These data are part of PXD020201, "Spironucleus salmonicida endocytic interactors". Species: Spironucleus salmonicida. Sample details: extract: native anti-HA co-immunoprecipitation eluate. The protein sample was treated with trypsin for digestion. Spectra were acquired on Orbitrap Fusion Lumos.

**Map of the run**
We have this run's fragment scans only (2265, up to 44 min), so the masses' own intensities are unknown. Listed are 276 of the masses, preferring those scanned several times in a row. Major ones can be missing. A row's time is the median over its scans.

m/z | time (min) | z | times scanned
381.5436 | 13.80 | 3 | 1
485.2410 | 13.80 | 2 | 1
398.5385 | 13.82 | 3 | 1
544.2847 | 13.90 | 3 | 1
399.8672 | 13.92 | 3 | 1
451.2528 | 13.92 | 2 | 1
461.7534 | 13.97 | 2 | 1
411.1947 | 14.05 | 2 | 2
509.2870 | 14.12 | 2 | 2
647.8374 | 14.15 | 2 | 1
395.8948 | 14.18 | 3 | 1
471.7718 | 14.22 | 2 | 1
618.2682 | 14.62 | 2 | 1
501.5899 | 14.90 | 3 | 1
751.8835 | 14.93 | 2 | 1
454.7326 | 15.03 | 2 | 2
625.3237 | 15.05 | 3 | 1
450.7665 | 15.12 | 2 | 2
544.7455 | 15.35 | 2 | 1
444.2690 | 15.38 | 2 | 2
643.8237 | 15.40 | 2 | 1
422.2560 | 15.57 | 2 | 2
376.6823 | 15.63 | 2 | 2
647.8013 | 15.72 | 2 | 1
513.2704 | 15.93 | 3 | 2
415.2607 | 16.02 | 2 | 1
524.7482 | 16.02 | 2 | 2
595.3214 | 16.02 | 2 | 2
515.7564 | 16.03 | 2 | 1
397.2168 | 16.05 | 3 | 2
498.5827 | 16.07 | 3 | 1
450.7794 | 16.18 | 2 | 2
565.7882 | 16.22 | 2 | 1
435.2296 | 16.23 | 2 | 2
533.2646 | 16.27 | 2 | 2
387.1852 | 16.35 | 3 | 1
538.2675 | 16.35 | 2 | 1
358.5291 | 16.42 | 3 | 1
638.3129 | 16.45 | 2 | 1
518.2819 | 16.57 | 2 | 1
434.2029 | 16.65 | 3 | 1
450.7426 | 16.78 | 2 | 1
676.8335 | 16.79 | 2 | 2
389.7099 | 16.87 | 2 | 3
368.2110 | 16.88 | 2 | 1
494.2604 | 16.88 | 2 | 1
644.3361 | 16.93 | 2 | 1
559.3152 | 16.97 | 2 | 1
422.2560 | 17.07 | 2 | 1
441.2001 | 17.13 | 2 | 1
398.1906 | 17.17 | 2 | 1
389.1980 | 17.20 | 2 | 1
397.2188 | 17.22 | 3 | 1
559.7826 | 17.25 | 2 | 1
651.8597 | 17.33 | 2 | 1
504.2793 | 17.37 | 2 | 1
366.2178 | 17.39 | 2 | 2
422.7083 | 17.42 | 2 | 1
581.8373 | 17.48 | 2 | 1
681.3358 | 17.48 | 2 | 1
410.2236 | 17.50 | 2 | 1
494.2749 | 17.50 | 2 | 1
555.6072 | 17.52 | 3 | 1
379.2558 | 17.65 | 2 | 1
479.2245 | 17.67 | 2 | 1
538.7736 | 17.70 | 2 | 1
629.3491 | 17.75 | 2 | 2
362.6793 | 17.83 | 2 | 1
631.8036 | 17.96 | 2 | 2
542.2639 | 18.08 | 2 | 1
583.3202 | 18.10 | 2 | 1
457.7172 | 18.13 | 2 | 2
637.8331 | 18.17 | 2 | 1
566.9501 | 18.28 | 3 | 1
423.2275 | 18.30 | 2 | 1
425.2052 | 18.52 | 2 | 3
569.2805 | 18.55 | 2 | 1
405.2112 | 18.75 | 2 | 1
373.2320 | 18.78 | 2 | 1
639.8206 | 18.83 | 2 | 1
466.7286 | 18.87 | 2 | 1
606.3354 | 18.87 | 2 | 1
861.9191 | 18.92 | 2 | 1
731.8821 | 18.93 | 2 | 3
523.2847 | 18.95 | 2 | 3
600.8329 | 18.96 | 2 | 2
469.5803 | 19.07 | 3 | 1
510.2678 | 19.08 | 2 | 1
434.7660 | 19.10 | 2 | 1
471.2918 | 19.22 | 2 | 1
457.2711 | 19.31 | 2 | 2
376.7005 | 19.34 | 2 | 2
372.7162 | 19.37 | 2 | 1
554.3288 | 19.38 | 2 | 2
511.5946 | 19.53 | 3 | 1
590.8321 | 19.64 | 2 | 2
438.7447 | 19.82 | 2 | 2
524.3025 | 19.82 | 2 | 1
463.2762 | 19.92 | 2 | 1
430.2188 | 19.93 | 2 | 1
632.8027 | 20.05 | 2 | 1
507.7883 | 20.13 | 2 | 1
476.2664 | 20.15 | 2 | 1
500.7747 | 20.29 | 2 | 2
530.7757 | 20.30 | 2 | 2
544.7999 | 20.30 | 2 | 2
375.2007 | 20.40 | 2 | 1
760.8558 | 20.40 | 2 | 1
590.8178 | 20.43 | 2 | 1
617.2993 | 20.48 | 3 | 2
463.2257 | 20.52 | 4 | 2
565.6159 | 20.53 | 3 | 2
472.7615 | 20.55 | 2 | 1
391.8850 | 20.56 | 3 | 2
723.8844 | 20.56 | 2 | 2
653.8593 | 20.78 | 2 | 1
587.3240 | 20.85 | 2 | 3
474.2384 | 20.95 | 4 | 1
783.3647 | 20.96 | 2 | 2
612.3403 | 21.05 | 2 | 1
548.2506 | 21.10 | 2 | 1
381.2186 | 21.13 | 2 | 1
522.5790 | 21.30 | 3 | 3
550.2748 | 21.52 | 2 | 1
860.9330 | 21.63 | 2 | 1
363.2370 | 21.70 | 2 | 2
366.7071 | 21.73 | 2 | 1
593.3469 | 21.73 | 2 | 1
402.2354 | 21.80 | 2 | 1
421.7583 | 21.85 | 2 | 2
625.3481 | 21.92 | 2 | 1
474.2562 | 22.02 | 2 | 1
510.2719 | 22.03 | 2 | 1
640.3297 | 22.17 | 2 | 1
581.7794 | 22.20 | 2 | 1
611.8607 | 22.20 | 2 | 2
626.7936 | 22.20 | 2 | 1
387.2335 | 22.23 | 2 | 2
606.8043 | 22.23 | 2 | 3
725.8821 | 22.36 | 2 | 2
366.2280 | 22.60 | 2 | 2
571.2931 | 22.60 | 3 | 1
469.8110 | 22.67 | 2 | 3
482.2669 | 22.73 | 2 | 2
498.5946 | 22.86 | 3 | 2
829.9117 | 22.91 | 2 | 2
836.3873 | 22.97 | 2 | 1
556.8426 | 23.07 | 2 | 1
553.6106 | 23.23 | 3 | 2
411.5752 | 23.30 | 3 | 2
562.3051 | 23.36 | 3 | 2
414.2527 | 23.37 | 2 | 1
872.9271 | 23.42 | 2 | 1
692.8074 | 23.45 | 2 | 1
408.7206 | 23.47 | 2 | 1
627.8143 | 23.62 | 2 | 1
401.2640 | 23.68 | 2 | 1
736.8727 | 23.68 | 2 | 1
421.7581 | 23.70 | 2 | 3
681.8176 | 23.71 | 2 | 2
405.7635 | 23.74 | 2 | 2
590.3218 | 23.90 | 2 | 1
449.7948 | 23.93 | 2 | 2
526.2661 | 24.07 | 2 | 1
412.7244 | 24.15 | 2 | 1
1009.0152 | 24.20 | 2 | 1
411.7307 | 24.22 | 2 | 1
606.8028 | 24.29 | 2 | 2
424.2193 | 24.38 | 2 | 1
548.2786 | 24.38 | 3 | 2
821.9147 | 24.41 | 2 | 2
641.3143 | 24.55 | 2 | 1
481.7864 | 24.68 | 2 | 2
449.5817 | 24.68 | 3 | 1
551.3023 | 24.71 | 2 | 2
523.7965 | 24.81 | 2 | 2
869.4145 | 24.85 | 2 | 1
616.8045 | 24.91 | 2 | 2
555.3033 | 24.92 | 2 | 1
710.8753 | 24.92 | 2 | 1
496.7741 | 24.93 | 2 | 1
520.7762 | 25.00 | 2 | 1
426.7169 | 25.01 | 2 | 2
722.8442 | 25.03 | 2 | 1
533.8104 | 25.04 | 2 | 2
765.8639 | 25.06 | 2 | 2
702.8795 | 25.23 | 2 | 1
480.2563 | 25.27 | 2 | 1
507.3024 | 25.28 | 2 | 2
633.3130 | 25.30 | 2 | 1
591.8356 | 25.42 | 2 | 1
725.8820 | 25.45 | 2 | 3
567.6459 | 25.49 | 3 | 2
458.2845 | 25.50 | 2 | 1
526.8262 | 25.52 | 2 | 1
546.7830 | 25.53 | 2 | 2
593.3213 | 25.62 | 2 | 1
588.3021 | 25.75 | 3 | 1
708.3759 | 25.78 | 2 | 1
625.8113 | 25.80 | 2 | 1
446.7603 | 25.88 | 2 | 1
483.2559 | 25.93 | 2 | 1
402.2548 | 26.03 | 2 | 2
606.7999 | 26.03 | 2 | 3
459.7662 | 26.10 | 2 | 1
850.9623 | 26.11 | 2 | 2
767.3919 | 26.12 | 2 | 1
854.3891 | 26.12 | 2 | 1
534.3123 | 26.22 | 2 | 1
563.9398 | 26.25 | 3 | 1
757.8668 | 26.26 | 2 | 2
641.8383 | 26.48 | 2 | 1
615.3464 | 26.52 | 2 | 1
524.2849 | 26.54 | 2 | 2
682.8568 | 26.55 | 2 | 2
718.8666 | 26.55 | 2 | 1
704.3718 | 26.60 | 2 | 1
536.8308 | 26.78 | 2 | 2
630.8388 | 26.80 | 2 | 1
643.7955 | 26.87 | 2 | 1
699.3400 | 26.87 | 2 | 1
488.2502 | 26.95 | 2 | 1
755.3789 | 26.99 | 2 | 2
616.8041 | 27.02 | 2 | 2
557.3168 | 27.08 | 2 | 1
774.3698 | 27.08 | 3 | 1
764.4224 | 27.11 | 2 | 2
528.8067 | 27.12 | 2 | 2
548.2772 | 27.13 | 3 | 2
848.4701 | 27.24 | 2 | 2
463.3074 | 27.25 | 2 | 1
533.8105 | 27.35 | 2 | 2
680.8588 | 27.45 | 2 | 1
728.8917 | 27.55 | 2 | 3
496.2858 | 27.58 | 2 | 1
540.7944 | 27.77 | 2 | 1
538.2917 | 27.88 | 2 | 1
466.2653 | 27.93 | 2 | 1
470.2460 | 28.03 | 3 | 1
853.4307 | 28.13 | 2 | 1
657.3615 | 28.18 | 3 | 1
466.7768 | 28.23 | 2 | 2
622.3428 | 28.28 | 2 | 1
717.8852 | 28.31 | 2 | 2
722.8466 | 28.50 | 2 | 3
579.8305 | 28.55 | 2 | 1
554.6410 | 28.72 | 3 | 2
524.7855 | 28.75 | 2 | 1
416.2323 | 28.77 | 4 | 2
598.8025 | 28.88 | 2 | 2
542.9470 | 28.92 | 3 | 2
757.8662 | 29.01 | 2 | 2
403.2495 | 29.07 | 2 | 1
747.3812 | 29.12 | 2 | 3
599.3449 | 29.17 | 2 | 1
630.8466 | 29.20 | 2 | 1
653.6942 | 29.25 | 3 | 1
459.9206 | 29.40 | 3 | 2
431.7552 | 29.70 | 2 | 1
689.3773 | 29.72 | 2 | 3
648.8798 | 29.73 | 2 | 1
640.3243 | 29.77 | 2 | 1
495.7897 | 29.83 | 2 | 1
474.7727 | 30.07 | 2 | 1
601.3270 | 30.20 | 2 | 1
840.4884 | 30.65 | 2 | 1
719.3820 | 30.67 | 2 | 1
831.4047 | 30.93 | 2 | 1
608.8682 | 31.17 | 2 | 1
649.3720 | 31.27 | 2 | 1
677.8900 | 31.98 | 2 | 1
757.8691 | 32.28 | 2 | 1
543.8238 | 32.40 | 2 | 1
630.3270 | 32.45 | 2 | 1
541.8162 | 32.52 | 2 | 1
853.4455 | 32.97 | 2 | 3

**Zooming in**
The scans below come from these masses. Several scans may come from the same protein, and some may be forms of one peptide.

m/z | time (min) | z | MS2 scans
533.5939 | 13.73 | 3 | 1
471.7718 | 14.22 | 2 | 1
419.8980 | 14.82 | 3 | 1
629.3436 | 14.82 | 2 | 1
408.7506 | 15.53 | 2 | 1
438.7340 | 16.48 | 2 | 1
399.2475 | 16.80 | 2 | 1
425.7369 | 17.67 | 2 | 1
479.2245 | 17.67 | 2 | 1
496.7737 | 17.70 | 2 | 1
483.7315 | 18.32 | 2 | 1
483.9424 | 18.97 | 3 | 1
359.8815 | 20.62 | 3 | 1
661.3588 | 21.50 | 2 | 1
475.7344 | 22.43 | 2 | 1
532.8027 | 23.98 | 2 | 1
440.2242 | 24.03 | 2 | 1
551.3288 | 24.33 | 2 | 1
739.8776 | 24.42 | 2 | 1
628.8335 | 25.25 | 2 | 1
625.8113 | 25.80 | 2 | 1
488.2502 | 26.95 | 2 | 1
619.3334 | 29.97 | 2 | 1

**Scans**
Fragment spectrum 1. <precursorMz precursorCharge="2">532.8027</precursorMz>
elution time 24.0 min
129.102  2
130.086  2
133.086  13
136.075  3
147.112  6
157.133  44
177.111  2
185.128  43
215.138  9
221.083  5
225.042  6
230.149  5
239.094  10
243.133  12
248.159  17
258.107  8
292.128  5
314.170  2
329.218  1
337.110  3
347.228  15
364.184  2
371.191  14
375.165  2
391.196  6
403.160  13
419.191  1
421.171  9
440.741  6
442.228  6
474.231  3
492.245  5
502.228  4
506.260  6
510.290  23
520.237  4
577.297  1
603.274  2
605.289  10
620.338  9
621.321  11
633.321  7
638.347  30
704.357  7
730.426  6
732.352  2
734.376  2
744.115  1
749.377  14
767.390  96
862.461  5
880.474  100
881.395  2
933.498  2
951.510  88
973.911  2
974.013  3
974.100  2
Proposed peptides:
- IAIEQYVTK (confidence 0.99)
Marked peaks:
- y7, 880.47
- y6, 767.39
- y8, 951.51
- a2, 157.13
- b2, 185.13
- y5, 638.35
- y4, 510.29
- y2, 248.16
- y3, 347.23
- internal-IEQ, 371.19
- y6-H2O, 749.38
- internal-EQY-H2O, 403.16
- internal-IE, 243.13
- y5-NH3, 621.32
- y5-H2O, 620.34
- internal-EQY, 421.17
- internal-IE-CO, 215.14
- internal-EQ, 258.11
- internal-QYV, 391.20
- y7^2, 440.74
- internal-AIEQ, 442.23
- y1, 147.11
- internal-QY, 292.13
- y2-H2O, 230.15
- y7-H2O, 862.46
- internal-QYVT, 492.25
- internal-EQYV, 520.24
- imm Y, 136.08
- y8-H2O, 933.50
- y1-H2O, 129.10
- y1-NH3, 130.09
- internal-AIE, 314.17
- internal-YVT, 364.18
- y3-H2O, 329.22

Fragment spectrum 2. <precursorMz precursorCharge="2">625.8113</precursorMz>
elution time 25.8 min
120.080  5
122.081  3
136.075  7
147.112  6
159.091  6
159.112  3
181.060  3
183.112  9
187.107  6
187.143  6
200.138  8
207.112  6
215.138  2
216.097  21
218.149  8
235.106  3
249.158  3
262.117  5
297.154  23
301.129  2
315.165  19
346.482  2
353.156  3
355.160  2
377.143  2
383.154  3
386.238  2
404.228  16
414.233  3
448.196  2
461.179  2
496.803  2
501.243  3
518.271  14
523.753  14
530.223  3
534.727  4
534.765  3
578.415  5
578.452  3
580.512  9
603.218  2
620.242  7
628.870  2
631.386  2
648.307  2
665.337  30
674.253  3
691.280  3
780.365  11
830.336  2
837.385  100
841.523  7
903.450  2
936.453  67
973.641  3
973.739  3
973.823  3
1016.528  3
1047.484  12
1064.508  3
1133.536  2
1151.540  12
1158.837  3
Proposed peptides:
- VSQVGDFNWAK (confidence 0.99)
Marked peaks:
- y7, 837.39
- y8, 936.45
- y5, 665.34
- b3-H2O, 297.15
- internal-SQ, 216.10
- b3, 315.17
- y3, 404.23
- y9-H2O^2, 523.75
- y4, 518.27
- y9-NH3, 1047.48
- y10, 1151.54
- y6, 780.37
- y2, 218.15
- y2-H2O, 200.14
- y1, 147.11
- imm W, 159.09
- b2, 187.11
- internal-FN, 262.12
- imm F, 120.08
- y9, 1064.51
- a2, 159.11
- b4, 414.23
- y4-NH3, 501.24
- internal-FNW, 448.20
- internal-DFN, 377.14
- y10-H2O, 1133.54
- y5-NH3, 648.31
- a4, 386.24
- internal-NW, 301.13

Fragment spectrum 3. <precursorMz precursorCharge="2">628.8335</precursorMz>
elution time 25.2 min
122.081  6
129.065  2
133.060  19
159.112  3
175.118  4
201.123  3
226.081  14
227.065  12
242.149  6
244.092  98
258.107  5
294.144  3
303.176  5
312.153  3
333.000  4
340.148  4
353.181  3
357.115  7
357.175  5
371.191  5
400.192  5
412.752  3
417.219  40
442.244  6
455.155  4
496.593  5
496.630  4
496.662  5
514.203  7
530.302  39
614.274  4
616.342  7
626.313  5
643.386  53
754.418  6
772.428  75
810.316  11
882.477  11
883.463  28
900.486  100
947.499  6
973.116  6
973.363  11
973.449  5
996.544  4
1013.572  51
Proposed peptides:
- DQIQELINQR (confidence 0.99)
Marked peaks:
- y7, 900.49
- b2, 244.09
- y6, 772.43
- y5, 643.39
- y8, 1013.57
- y3, 417.22
- y4, 530.30
- y7-NH3, 883.46
- b2-H2O, 226.08
- b2-NH3, 227.07
- y7-H2O, 882.48
- y6-H2O, 754.42
- internal-QI, 242.15
- b3, 357.18
- internal-IQE, 371.19
- y2, 303.18
- internal-QE, 258.11
- y3-NH3, 400.19
- y8-NH3, 996.54
- y1, 175.12
- b5, 614.27
- b3-NH3, 340.15
- internal-IQE-H2O, 353.18

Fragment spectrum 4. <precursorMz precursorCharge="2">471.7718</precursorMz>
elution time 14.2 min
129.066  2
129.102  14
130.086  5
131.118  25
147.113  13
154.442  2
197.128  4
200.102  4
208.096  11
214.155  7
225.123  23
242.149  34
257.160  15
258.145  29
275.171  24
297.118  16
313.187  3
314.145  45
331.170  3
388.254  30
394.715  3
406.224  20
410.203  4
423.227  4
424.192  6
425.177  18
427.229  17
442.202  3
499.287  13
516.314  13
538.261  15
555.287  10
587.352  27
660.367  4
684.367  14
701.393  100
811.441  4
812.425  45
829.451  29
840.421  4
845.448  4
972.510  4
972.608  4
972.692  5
Proposed peptides:
- IQNAQIQK (confidence 0.99)
Marked peaks:
- y6, 701.39
- internal-QNA, 314.15
- y7-NH3, 812.43
- b2, 242.15
- y3, 388.25
- y2-NH3, 258.15
- y7, 829.45
- y5, 587.35
- y2, 275.17
- b2-NH3, 225.12
- b4, 427.23
- y2-H2O, 257.16
- b5-NH3, 538.26
- y1-H2O, 129.10
- y6-NH3, 684.37
- y1, 147.11
- y4-NH3, 499.29
- y4, 516.31
- b5, 555.29
- a2, 214.16
- y1-NH3, 130.09
- internal-AQ, 200.10
- b4-NH3, 410.20
- internal-QNAQ, 442.20
- internal-AQI, 313.19

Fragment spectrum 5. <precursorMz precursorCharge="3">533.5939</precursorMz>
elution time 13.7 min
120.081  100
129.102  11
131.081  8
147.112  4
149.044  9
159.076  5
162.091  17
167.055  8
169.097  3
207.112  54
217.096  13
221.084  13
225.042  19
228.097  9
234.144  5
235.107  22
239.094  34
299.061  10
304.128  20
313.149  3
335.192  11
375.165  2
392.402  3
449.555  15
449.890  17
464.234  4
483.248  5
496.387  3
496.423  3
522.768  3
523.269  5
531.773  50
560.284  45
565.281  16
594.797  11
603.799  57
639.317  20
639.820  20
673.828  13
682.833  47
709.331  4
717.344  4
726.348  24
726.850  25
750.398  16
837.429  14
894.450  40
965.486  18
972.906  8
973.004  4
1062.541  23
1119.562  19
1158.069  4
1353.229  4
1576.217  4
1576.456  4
Proposed peptides:
- FSSASGPAGSGKTETSK (confidence 0.99)
Marked peaks:
- imm F, 120.08
- y13^2, 603.80
- a2, 207.11
- y11^2, 531.77
- y15^2, 682.83
- y12^2, 560.28
- y9, 894.45
- y16^2 13C, 726.85
- y16^2, 726.35
- y11, 1062.54
- b2, 235.11
- y14^2 13C, 639.82
- b3-H2O, 304.13
- y14^2, 639.32
- y12, 1119.56
- y10, 965.49
- y5, 565.28
- y7, 750.40
- y8, 837.43
- b2-H2O, 217.10
- y15-H2O^2, 673.83
- y1-H2O, 129.10
- y13-H2O^2, 594.80
- y3, 335.19
- internal-SA-CO, 131.08
- internal-SA, 159.08
- y10^2, 483.25
- y2, 234.14
- y1, 147.11
- y16-H2O^2, 717.34
- y4, 464.23
- internal-ASGP, 313.15
- y11-H2O^2, 522.77
- internal-PA, 169.10
- b4-H2O, 375.17

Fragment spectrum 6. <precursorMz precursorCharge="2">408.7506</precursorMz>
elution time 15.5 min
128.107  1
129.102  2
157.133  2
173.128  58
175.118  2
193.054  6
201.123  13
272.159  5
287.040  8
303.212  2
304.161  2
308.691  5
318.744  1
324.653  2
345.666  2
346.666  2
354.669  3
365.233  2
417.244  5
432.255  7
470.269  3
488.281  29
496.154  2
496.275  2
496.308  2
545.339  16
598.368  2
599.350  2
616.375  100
Proposed peptides:
- SIALERK (confidence 0.99)
Marked peaks:
- y5, 616.38
- a2, 173.13
- y4, 545.34
- b2, 201.12
- y3, 432.26
- y5^2, 308.69
- b3, 272.16
- internal-ALER, 470.27
- y5-NH3, 599.35
- y2, 303.21
- y6^2, 365.23
- b5-H2O, 496.28
- y5-H2O, 598.37
- y1-H2O, 129.10

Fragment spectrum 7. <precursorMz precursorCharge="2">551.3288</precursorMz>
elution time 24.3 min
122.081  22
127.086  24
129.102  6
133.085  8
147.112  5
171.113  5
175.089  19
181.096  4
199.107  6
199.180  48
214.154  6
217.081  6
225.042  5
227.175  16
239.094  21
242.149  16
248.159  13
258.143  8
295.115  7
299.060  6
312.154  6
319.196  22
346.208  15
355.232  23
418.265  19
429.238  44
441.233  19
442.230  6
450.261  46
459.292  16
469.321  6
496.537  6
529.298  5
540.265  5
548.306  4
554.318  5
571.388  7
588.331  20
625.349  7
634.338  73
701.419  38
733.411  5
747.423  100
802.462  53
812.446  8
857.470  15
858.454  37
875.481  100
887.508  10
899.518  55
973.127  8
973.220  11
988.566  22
Proposed peptides:
- ILQISEVATK (confidence 0.99)
Marked peaks:
- y7, 747.42
- y8, 875.48
- y6, 634.34
- a2, 199.18
- y8-H2O^2, 429.24
- y8-NH3, 858.45
- b3, 355.23
- y3, 319.20
- y9, 988.57
- y4, 418.27
- internal-LQ, 242.15
- b2, 227.18
- y8-H2O, 857.47
- y2, 248.16
- internal-SE, 217.08
- internal-LQ-CO, 214.15
- y1-H2O, 129.10
- internal-VA, 171.11
- y5-H2O, 529.30
- y1, 147.11
Likely also present: AMPTIEIAQK (2+), giving y3 346.21, y4 459.29, y5 588.33, y6 701.42, y7 802.46, y8 899.52

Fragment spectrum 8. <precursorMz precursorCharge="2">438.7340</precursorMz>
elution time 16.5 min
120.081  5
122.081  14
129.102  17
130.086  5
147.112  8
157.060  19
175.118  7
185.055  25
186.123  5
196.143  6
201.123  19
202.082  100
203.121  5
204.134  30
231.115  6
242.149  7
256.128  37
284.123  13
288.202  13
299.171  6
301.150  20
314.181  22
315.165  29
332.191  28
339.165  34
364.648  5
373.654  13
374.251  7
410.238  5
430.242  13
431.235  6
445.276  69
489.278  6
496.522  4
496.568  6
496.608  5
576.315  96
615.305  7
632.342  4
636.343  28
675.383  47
Proposed peptides:
- SNVMIQGK (confidence 0.99)
Marked peaks:
- b2, 202.08
- y5, 576.32
- y4, 445.28
- y6, 675.38
- y2, 204.13
- y3-NH3, 315.17
- y3, 332.19
- b2-NH3, 185.06
- y3-H2O, 314.18
- b3, 301.15
- y1-H2O, 129.10
- b3-NH3, 284.12
- y1, 147.11
- internal-IQ, 242.15
- internal-VM, 231.12
- internal-IQG, 299.17
- internal-VM-CO, 203.12
- y1-NH3, 130.09
- y2-H2O, 186.12

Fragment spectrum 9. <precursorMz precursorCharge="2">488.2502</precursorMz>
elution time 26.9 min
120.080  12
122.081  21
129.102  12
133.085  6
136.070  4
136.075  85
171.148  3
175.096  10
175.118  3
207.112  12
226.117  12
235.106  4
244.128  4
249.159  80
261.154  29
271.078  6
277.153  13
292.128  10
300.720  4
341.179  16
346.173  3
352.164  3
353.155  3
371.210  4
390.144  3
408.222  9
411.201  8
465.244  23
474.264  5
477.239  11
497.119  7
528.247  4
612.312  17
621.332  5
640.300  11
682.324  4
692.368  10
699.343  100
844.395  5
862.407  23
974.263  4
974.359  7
Proposed peptides:
- LYSFGFNK (confidence 0.99)
Marked peaks:
- y6, 699.34
- imm Y, 136.08
- a2, 249.16
- y2, 261.15
- y4, 465.24
- y7, 862.41
- y5, 612.31
- b2, 277.15
- imm F, 120.08
- internal-SF-CO, 207.11
- y1-H2O, 129.10
- internal-SFG, 292.13
- y3, 408.22
- y7-H2O, 844.40
- internal-SF, 235.11
- y2-NH3, 244.13
- y6-NH3, 682.32
- b3-H2O, 346.17
- internal-FGF, 352.16

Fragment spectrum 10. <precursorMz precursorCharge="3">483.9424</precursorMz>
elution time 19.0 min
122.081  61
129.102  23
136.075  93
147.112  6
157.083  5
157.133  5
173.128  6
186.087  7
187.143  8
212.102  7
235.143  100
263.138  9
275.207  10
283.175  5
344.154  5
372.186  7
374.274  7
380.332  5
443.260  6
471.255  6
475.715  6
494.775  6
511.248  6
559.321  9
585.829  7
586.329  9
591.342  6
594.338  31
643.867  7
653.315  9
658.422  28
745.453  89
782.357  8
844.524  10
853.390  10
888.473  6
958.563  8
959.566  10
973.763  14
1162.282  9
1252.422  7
Proposed peptides:
- YVASANVSGNLVKK (confidence 0.99)
Marked peaks:
- a2, 235.14
- imm Y, 136.08
- y7, 745.45
- y12^2, 594.34
- y6, 658.42
- y1-H2O, 129.10
- y8, 844.52
- y2, 275.21
- y12-NH3^2 13C, 586.33
- b2, 263.14
- y9, 958.56
- internal-SANV, 372.19
- internal-AN, 186.09
- y12-NH3^2, 585.83
- y3, 374.27
- y13^2, 643.87
- y1, 147.11
- internal-ASAN, 344.15

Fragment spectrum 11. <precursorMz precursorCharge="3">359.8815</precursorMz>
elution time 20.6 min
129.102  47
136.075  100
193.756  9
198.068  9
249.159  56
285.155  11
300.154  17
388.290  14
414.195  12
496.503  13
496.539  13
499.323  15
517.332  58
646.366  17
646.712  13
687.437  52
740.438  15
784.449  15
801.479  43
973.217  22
Proposed peptides:
- YINGIELKK (confidence 0.95)
Marked peaks:
- imm Y, 136.08
- y4, 517.33
- a2, 249.16
- y6, 687.44
- y1-H2O, 129.10
- y7, 801.48
- internal-GIE, 300.15
- y7-NH3, 784.45
- y4-H2O, 499.32
- y3, 388.29
- internal-ING, 285.16

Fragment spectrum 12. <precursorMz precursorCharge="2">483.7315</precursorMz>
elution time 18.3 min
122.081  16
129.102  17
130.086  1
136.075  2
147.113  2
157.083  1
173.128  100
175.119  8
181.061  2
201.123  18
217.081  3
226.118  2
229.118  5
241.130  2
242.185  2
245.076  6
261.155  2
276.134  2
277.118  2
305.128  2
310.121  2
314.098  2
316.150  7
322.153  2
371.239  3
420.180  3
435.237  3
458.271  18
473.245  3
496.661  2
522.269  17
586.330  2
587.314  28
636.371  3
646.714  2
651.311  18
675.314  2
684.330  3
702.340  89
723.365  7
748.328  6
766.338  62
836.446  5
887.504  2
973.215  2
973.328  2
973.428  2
Proposed peptides:
- SLDESLM[Oxidation]R (confidence 0.99)
Marked peaks:
- a2, 173.13
- y6-CH4SO, 702.34
- y6, 766.34
- y5-CH4SO, 587.31
- y4-CH4SO, 458.27
- b2, 201.12
- y5, 651.31
- y4, 522.27
- y1, 175.12
- b3, 316.15
- internal-DE, 245.08
- y6-H2O, 748.33
- internal-LD, 229.12
- y3-CH4SO, 371.24
- internal-ES, 217.08
- y3, 435.24
- y2-NH3, 305.13
- y2, 322.15

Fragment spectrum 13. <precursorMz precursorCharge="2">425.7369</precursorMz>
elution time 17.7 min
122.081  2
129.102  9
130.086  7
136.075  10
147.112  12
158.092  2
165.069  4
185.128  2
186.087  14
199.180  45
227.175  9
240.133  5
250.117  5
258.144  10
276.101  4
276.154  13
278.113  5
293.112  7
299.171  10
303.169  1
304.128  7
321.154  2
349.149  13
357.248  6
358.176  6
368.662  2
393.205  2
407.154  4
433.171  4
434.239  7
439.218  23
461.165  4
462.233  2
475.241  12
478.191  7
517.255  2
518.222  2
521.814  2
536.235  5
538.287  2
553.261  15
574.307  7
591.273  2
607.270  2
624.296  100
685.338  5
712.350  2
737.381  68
Proposed peptides:
- ILANYEK (confidence 0.99)
Marked peaks:
- y5, 624.30
- y6, 737.38
- a2, 199.18
- y3, 439.22
- y4, 553.26
- internal-AN, 186.09
- y2, 276.15
- internal-ANY, 349.15
- y1, 147.11
- internal-LAN, 299.17
- y2-H2O, 258.14
- imm Y, 136.08
- y1-H2O, 129.10
- b2, 227.18
- internal-ANYE, 478.19
- y1-NH3, 130.09
- internal-YE, 293.11
- y4-NH3, 536.24
- internal-NY, 278.11
- internal-NY-CO, 250.12
- internal-NYE, 407.15
- internal-LANY, 462.23
- internal-AN-CO, 158.09
- y5-NH3, 607.27
- internal-LA, 185.13

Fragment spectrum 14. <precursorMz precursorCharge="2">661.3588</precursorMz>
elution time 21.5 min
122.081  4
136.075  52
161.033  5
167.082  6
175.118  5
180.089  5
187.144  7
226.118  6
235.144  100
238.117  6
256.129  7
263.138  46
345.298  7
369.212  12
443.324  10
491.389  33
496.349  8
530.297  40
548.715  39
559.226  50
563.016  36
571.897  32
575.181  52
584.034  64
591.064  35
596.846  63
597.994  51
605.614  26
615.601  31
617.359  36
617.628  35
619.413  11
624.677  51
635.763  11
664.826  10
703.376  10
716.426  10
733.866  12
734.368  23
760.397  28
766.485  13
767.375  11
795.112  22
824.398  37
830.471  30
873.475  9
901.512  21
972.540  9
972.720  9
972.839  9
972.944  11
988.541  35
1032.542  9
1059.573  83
Relative to scan 10, this peptide measures about 128.10 Da lighter. Recurring here: scan 10's b2. Moved by the same mass, divided by the ion's charge: that scan's y7 to 617.36 (y6 here), y8 to 716.43 (y7 here), y9 to 830.47 (y8 here), y12^2 to 530.30 (y11^2 here).
Proposed peptides:
- YVASANVSGNLVK (confidence 0.99)
Marked peaks:
- a2, 235.14
- y11, 1059.57
- imm Y, 136.08
- b2, 263.14
- y11^2, 530.30
- y6, 617.36
- y10, 988.54
- y8, 830.47
- y9, 901.51
- y7, 716.43

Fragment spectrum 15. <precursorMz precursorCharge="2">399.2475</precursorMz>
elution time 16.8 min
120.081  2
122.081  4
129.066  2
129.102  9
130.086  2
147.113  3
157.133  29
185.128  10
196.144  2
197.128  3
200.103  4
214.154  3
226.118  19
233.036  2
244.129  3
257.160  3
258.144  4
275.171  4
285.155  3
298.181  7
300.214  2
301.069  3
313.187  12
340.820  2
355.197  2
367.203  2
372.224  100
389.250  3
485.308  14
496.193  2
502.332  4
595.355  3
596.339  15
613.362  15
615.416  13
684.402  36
Proposed peptides:
- LAQIPQK (confidence 0.99)
Marked peaks:
- y3, 372.22
- y6, 684.40
- a2, 157.13
- internal-PQ, 226.12
- y5, 613.36
- y5-NH3, 596.34
- y4, 485.31
- b3, 313.19
- b2, 185.13
- y1-H2O, 129.10
- internal-AQ, 200.10
- y2, 275.17
- y2-NH3, 258.14
- y1, 147.11
- y2-H2O, 257.16
- y3-NH3, 355.20
- y1-NH3, 130.09

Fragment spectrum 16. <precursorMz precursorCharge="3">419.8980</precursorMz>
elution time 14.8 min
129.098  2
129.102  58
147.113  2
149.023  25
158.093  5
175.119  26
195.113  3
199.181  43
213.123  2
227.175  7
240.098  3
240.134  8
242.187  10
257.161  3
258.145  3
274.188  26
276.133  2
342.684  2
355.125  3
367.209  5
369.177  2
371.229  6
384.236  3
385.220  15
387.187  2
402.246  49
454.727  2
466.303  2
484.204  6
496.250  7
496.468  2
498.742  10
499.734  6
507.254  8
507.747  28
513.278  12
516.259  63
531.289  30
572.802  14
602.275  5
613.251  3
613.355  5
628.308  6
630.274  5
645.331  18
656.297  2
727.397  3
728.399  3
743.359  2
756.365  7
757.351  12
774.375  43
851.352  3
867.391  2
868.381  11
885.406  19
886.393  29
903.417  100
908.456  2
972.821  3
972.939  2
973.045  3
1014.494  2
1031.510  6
Proposed peptides:
- LIKEENEQVR (confidence 0.99)
Marked peaks:
- y7, 903.42
- y8^2, 516.26
- y3, 402.25
- a2, 199.18
- y6, 774.38
- y4, 531.29
- y7-NH3, 886.39
- y8-NH3^2, 507.75
- y1, 175.12
- y2, 274.19
- y7-H2O, 885.41
- y5, 645.33
- y3-NH3, 385.22
- y9^2, 572.80
- y6-NH3, 757.35
- y4-H2O, 513.28
- internal-IK, 242.19
- internal-KE-H2O, 240.13
- y8-H2O^2, 507.25
- y6-H2O, 756.37
- b2, 227.18
- internal-IKE, 371.23
- y5-NH3, 628.31
- y8, 1031.51
- b5, 613.36
- y1-NH3, 158.09
- internal-KE, 258.15
- y2-NH3, 257.16
- y3-H2O, 384.24
- b6, 727.40
- b4-H2O, 466.30
- internal-KEE-H2O, 369.18
- internal-KEE, 387.19
- y8-NH3, 1014.49

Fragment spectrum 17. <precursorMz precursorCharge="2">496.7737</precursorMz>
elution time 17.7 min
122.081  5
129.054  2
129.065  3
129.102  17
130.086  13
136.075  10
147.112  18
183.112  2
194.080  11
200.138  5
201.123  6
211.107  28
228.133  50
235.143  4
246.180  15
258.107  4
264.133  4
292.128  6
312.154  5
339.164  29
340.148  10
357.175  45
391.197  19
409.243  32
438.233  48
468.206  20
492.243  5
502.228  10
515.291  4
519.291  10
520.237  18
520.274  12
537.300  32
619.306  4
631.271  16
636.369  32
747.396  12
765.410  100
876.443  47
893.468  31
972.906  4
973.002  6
Proposed peptides:
- VQEVQYVK (confidence 0.99)
Marked peaks:
- y6, 765.41
- b2, 228.13
- b4-H2O, 438.23
- y7-NH3, 876.44
- b3, 357.18
- y4, 537.30
- y3, 409.24
- y5, 636.37
- y7, 893.47
- b3-H2O, 339.16
- b2-NH3, 211.11
- internal-VQY, 391.20
- y1, 147.11
- internal-EVQY, 520.24
- y1-H2O, 129.10
- y2, 246.18
- y1-NH3, 130.09
- y4-NH3, 520.27
- y6-H2O, 747.40
- imm Y, 136.08
- b3-NH3, 340.15
- y4-H2O, 519.29
- internal-QY, 292.13
- a2, 200.14
- internal-QE, 258.11
- internal-QY-CO, 264.13

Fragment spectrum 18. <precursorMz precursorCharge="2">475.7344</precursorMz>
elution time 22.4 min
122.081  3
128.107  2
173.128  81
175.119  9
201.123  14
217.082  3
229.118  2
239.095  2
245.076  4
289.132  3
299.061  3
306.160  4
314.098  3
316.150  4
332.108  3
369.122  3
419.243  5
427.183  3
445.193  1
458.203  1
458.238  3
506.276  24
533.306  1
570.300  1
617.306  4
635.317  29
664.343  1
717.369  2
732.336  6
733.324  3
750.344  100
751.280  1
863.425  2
Relative to scan 12, the neutral mass is about 15.99 Da lighter. The peaks in common include that scan's b2, b3 and y1. Shifted by that mass: scan 12's y2 to 306.16, y3 to 419.24, y4 to 506.28, y5 to 635.32, y6 to 750.34.
Proposed peptides:
- SLDESLMR (confidence 0.99)
Marked peaks:
- y6, 750.34
- a2, 173.13
- y5, 635.32
- y4, 506.28
- b2, 201.12
- y1, 175.12
- y6-H2O, 732.34
- y3, 419.24
- b3, 316.15
- y2, 306.16
- y5-H2O, 617.31
- internal-DE, 245.08
- y2-NH3, 289.13
- internal-DES-H2O, 314.10
- internal-ES, 217.08
- b4-H2O, 427.18
- internal-DES, 332.11
- y6-NH3, 733.32
- y7, 863.43
- internal-LD, 229.12
- b4, 445.19

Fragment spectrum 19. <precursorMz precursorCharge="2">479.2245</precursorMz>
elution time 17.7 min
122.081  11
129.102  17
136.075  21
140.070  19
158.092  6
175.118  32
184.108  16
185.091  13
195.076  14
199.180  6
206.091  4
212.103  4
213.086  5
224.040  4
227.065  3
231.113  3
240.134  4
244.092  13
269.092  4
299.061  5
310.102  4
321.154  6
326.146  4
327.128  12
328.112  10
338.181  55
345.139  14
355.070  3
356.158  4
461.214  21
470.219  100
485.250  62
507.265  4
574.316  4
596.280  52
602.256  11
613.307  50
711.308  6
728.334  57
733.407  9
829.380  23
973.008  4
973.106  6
Proposed peptides:
- QTDQFYR (confidence 0.99)
Marked peaks:
- p-H2O^2, 470.22
- y3, 485.25
- y5, 728.33
- y2, 338.18
- y4-NH3, 596.28
- y4, 613.31
- y1, 175.12
- y6, 829.38
- imm Y, 136.08
- b3, 345.14
- internal-DQ, 244.09
- b3-H2O, 327.13
- b5-H2O, 602.26
- b3-NH3, 328.11
- y2-NH3, 321.15
- y5-NH3, 711.31
- y1-NH3, 158.09
- b2-NH3, 213.09
- b2-H2O, 212.10
- y5-NH3^2, 356.16

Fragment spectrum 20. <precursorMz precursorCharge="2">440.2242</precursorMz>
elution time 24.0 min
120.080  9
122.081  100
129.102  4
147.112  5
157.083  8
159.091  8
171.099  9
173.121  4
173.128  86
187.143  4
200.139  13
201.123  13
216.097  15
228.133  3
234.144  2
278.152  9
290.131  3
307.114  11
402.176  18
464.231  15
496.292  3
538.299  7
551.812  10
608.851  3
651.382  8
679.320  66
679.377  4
Proposed peptides:
- SISQWMK (confidence 0.75)
- none of these (confidence 0.25)
Marked peaks:
- a2, 173.13
- y5, 679.32
- internal-SQW, 402.18
- internal-SQ, 216.10
- y3, 464.23
- b2, 201.12
- y2, 278.15
- imm W, 159.09
- y1, 147.11
- y1-H2O, 129.10

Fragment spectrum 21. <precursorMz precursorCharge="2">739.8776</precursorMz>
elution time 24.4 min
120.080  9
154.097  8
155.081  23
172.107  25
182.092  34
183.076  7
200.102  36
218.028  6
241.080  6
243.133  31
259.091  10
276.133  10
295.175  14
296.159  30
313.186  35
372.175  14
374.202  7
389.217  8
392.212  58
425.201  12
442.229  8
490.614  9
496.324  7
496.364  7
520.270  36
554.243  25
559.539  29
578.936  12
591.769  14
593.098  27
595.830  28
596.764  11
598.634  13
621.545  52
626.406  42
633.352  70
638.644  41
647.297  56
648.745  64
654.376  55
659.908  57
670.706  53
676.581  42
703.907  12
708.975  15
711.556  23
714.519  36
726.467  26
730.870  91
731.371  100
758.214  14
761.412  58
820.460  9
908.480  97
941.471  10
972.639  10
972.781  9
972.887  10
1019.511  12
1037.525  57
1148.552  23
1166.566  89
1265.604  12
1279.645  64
Proposed peptides:
- QALEEFQLQSGTK (confidence 0.99)
Marked peaks:
- p-H2O^2 13C, 731.37
- y8, 908.48
- p-H2O^2, 730.87
- y10, 1166.57
- y6, 633.35
- y11, 1279.65
- y7, 761.41
- y4, 392.21
- y9, 1037.53
- b2, 200.10
- y5, 520.27
- b3, 313.19
- b2-H2O, 182.09
- internal-LE, 243.13
- b3-NH3, 296.16
- b5-NH3, 554.24
- a2, 172.11
- y10-H2O, 1148.55
- internal-LEE, 372.18
- b3-H2O, 295.18
- y9-H2O, 1019.51
- b4-NH3, 425.20
- internal-FQ, 276.13
- internal-EE, 259.09
- b8-H2O, 941.47
- imm F, 120.08
- b4, 442.23
- internal-FQL, 389.22
- y4-H2O, 374.20
- b2-NH3, 183.08
- internal-EE-H2O, 241.08

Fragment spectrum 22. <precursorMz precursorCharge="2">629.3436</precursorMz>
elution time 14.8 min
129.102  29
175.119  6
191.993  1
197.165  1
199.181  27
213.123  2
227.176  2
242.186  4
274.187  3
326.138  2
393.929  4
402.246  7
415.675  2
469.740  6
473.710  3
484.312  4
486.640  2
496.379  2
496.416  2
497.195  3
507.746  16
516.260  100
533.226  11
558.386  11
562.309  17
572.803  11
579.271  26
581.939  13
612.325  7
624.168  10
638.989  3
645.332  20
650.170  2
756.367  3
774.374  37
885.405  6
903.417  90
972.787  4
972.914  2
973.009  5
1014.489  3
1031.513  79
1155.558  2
Same neutral mass as scan 16, at another charge and at about the same time. Shared peaks include that scan's y2, y3, y5, y6, y7, y8, y8^2 and y9^2.
Proposed peptides:
- LIKEENEQVR (confidence 0.99)
Marked peaks:
- y8^2, 516.26
- y7, 903.42
- y8, 1031.51
- y6, 774.37
- a2, 199.18
- y5, 645.33
- y8-NH3^2, 507.75
- y9^2, 572.80
- y3, 402.25
- y1, 175.12
- y7-H2O, 885.41
- b4, 484.31
- internal-IK, 242.19
- y2, 274.19
- y6-H2O, 756.37
- y8-NH3, 1014.49
- b2, 227.18

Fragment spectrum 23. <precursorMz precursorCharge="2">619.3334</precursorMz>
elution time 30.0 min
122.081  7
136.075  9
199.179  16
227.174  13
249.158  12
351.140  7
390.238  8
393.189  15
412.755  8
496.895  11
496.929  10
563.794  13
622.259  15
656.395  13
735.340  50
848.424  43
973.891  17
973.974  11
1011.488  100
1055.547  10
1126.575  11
Proposed peptides:
- IIYLLNDSMR (confidence 0.99)
Marked peaks:
- y8, 1011.49
- y6, 735.34
- y7, 848.42
- a2, 199.18
- y3, 393.19
- y5, 622.26
- b2, 227.17
- imm Y, 136.08
- b3, 390.24

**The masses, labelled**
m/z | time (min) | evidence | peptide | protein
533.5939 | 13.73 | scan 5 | FSSASGPAGSGKTETSK | Dynein heavy chain (V6LF91)
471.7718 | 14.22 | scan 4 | IQNAQIQK | Dynein heavy chain (V6LF91)
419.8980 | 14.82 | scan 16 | LIKEENEQVR | Dynein heavy chain (V6LF91)
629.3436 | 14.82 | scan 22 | LIKEENEQVR | Dynein heavy chain (V6LF91)
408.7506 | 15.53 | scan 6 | SIALERK | Dynein heavy chain (V6LF91)
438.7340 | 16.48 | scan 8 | SNVMIQGK | Dynein heavy chain (V6LF91)
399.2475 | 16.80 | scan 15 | LAQIPQK | Uncharacterized protein (V6LIK0)
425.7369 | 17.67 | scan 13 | ILANYEK | Uncharacterized protein (V6LIK0)
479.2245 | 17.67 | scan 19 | QTDQFYR | Dynein heavy chain (V6LF91)
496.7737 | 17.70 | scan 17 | VQEVQYVK | Dynein heavy chain (V6LF91)
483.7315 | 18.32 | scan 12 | SLDESLM[Oxidation]R | Dynein heavy chain (V6LF91)
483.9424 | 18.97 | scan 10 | YVASANVSGNLVKK | Uncharacterized protein (V6LIK0)
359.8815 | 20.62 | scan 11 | YINGIELKK | Dynein heavy chain (V6LF91)
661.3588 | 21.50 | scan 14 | YVASANVSGNLVK | Uncharacterized protein (V6LIK0)
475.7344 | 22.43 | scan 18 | SLDESLMR | Dynein heavy chain (V6LF91)
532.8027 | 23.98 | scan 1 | IAIEQYVTK | Dynein heavy chain (V6LF91)
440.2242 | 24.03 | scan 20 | SISQWMK (uncertain) | Dynein heavy chain (V6LF91), if the peptide is right
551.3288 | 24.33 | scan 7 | ILQISEVATK | Dynein heavy chain (V6LF91)
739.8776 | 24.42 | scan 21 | QALEEFQLQSGTK | Dynein heavy chain (V6LF91)
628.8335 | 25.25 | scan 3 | DQIQELINQR | Dynein heavy chain (V6LF91)
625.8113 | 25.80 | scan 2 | VSQVGDFNWAK | Dynein heavy chain (V6LF91)
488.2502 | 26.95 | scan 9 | LYSFGFNK | Dynein heavy chain (V6LF91)
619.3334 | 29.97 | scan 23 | IIYLLNDSMR | Dynein heavy chain (V6LF91)

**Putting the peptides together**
- Scans 1, 2, 3, 4, 5, 6, 7, 8, 9, 11, 12, 16, 17, 18, 19, 21, 22 and 23: 16 peptides of Dynein heavy chain (SS50377_17131, V6LF91). These scans cover residues 153-159, 279-294, 320-327, 590-599, 741-748, 811-819, 1187-1196, 1245-1253, 1289-1301, 1305-1314, 1429-1435, 1670-1690, 1788-1804 and 1952-1959 of its 4713 residues. Scan 20 may belong here too.
- Scans 10, 13, 14 and 15: 4 peptides of Uncharacterized protein (SS50377_16579, V6LIK0). These scans cover residues 1754-1774 and 1781-1787 of its 2080 residues.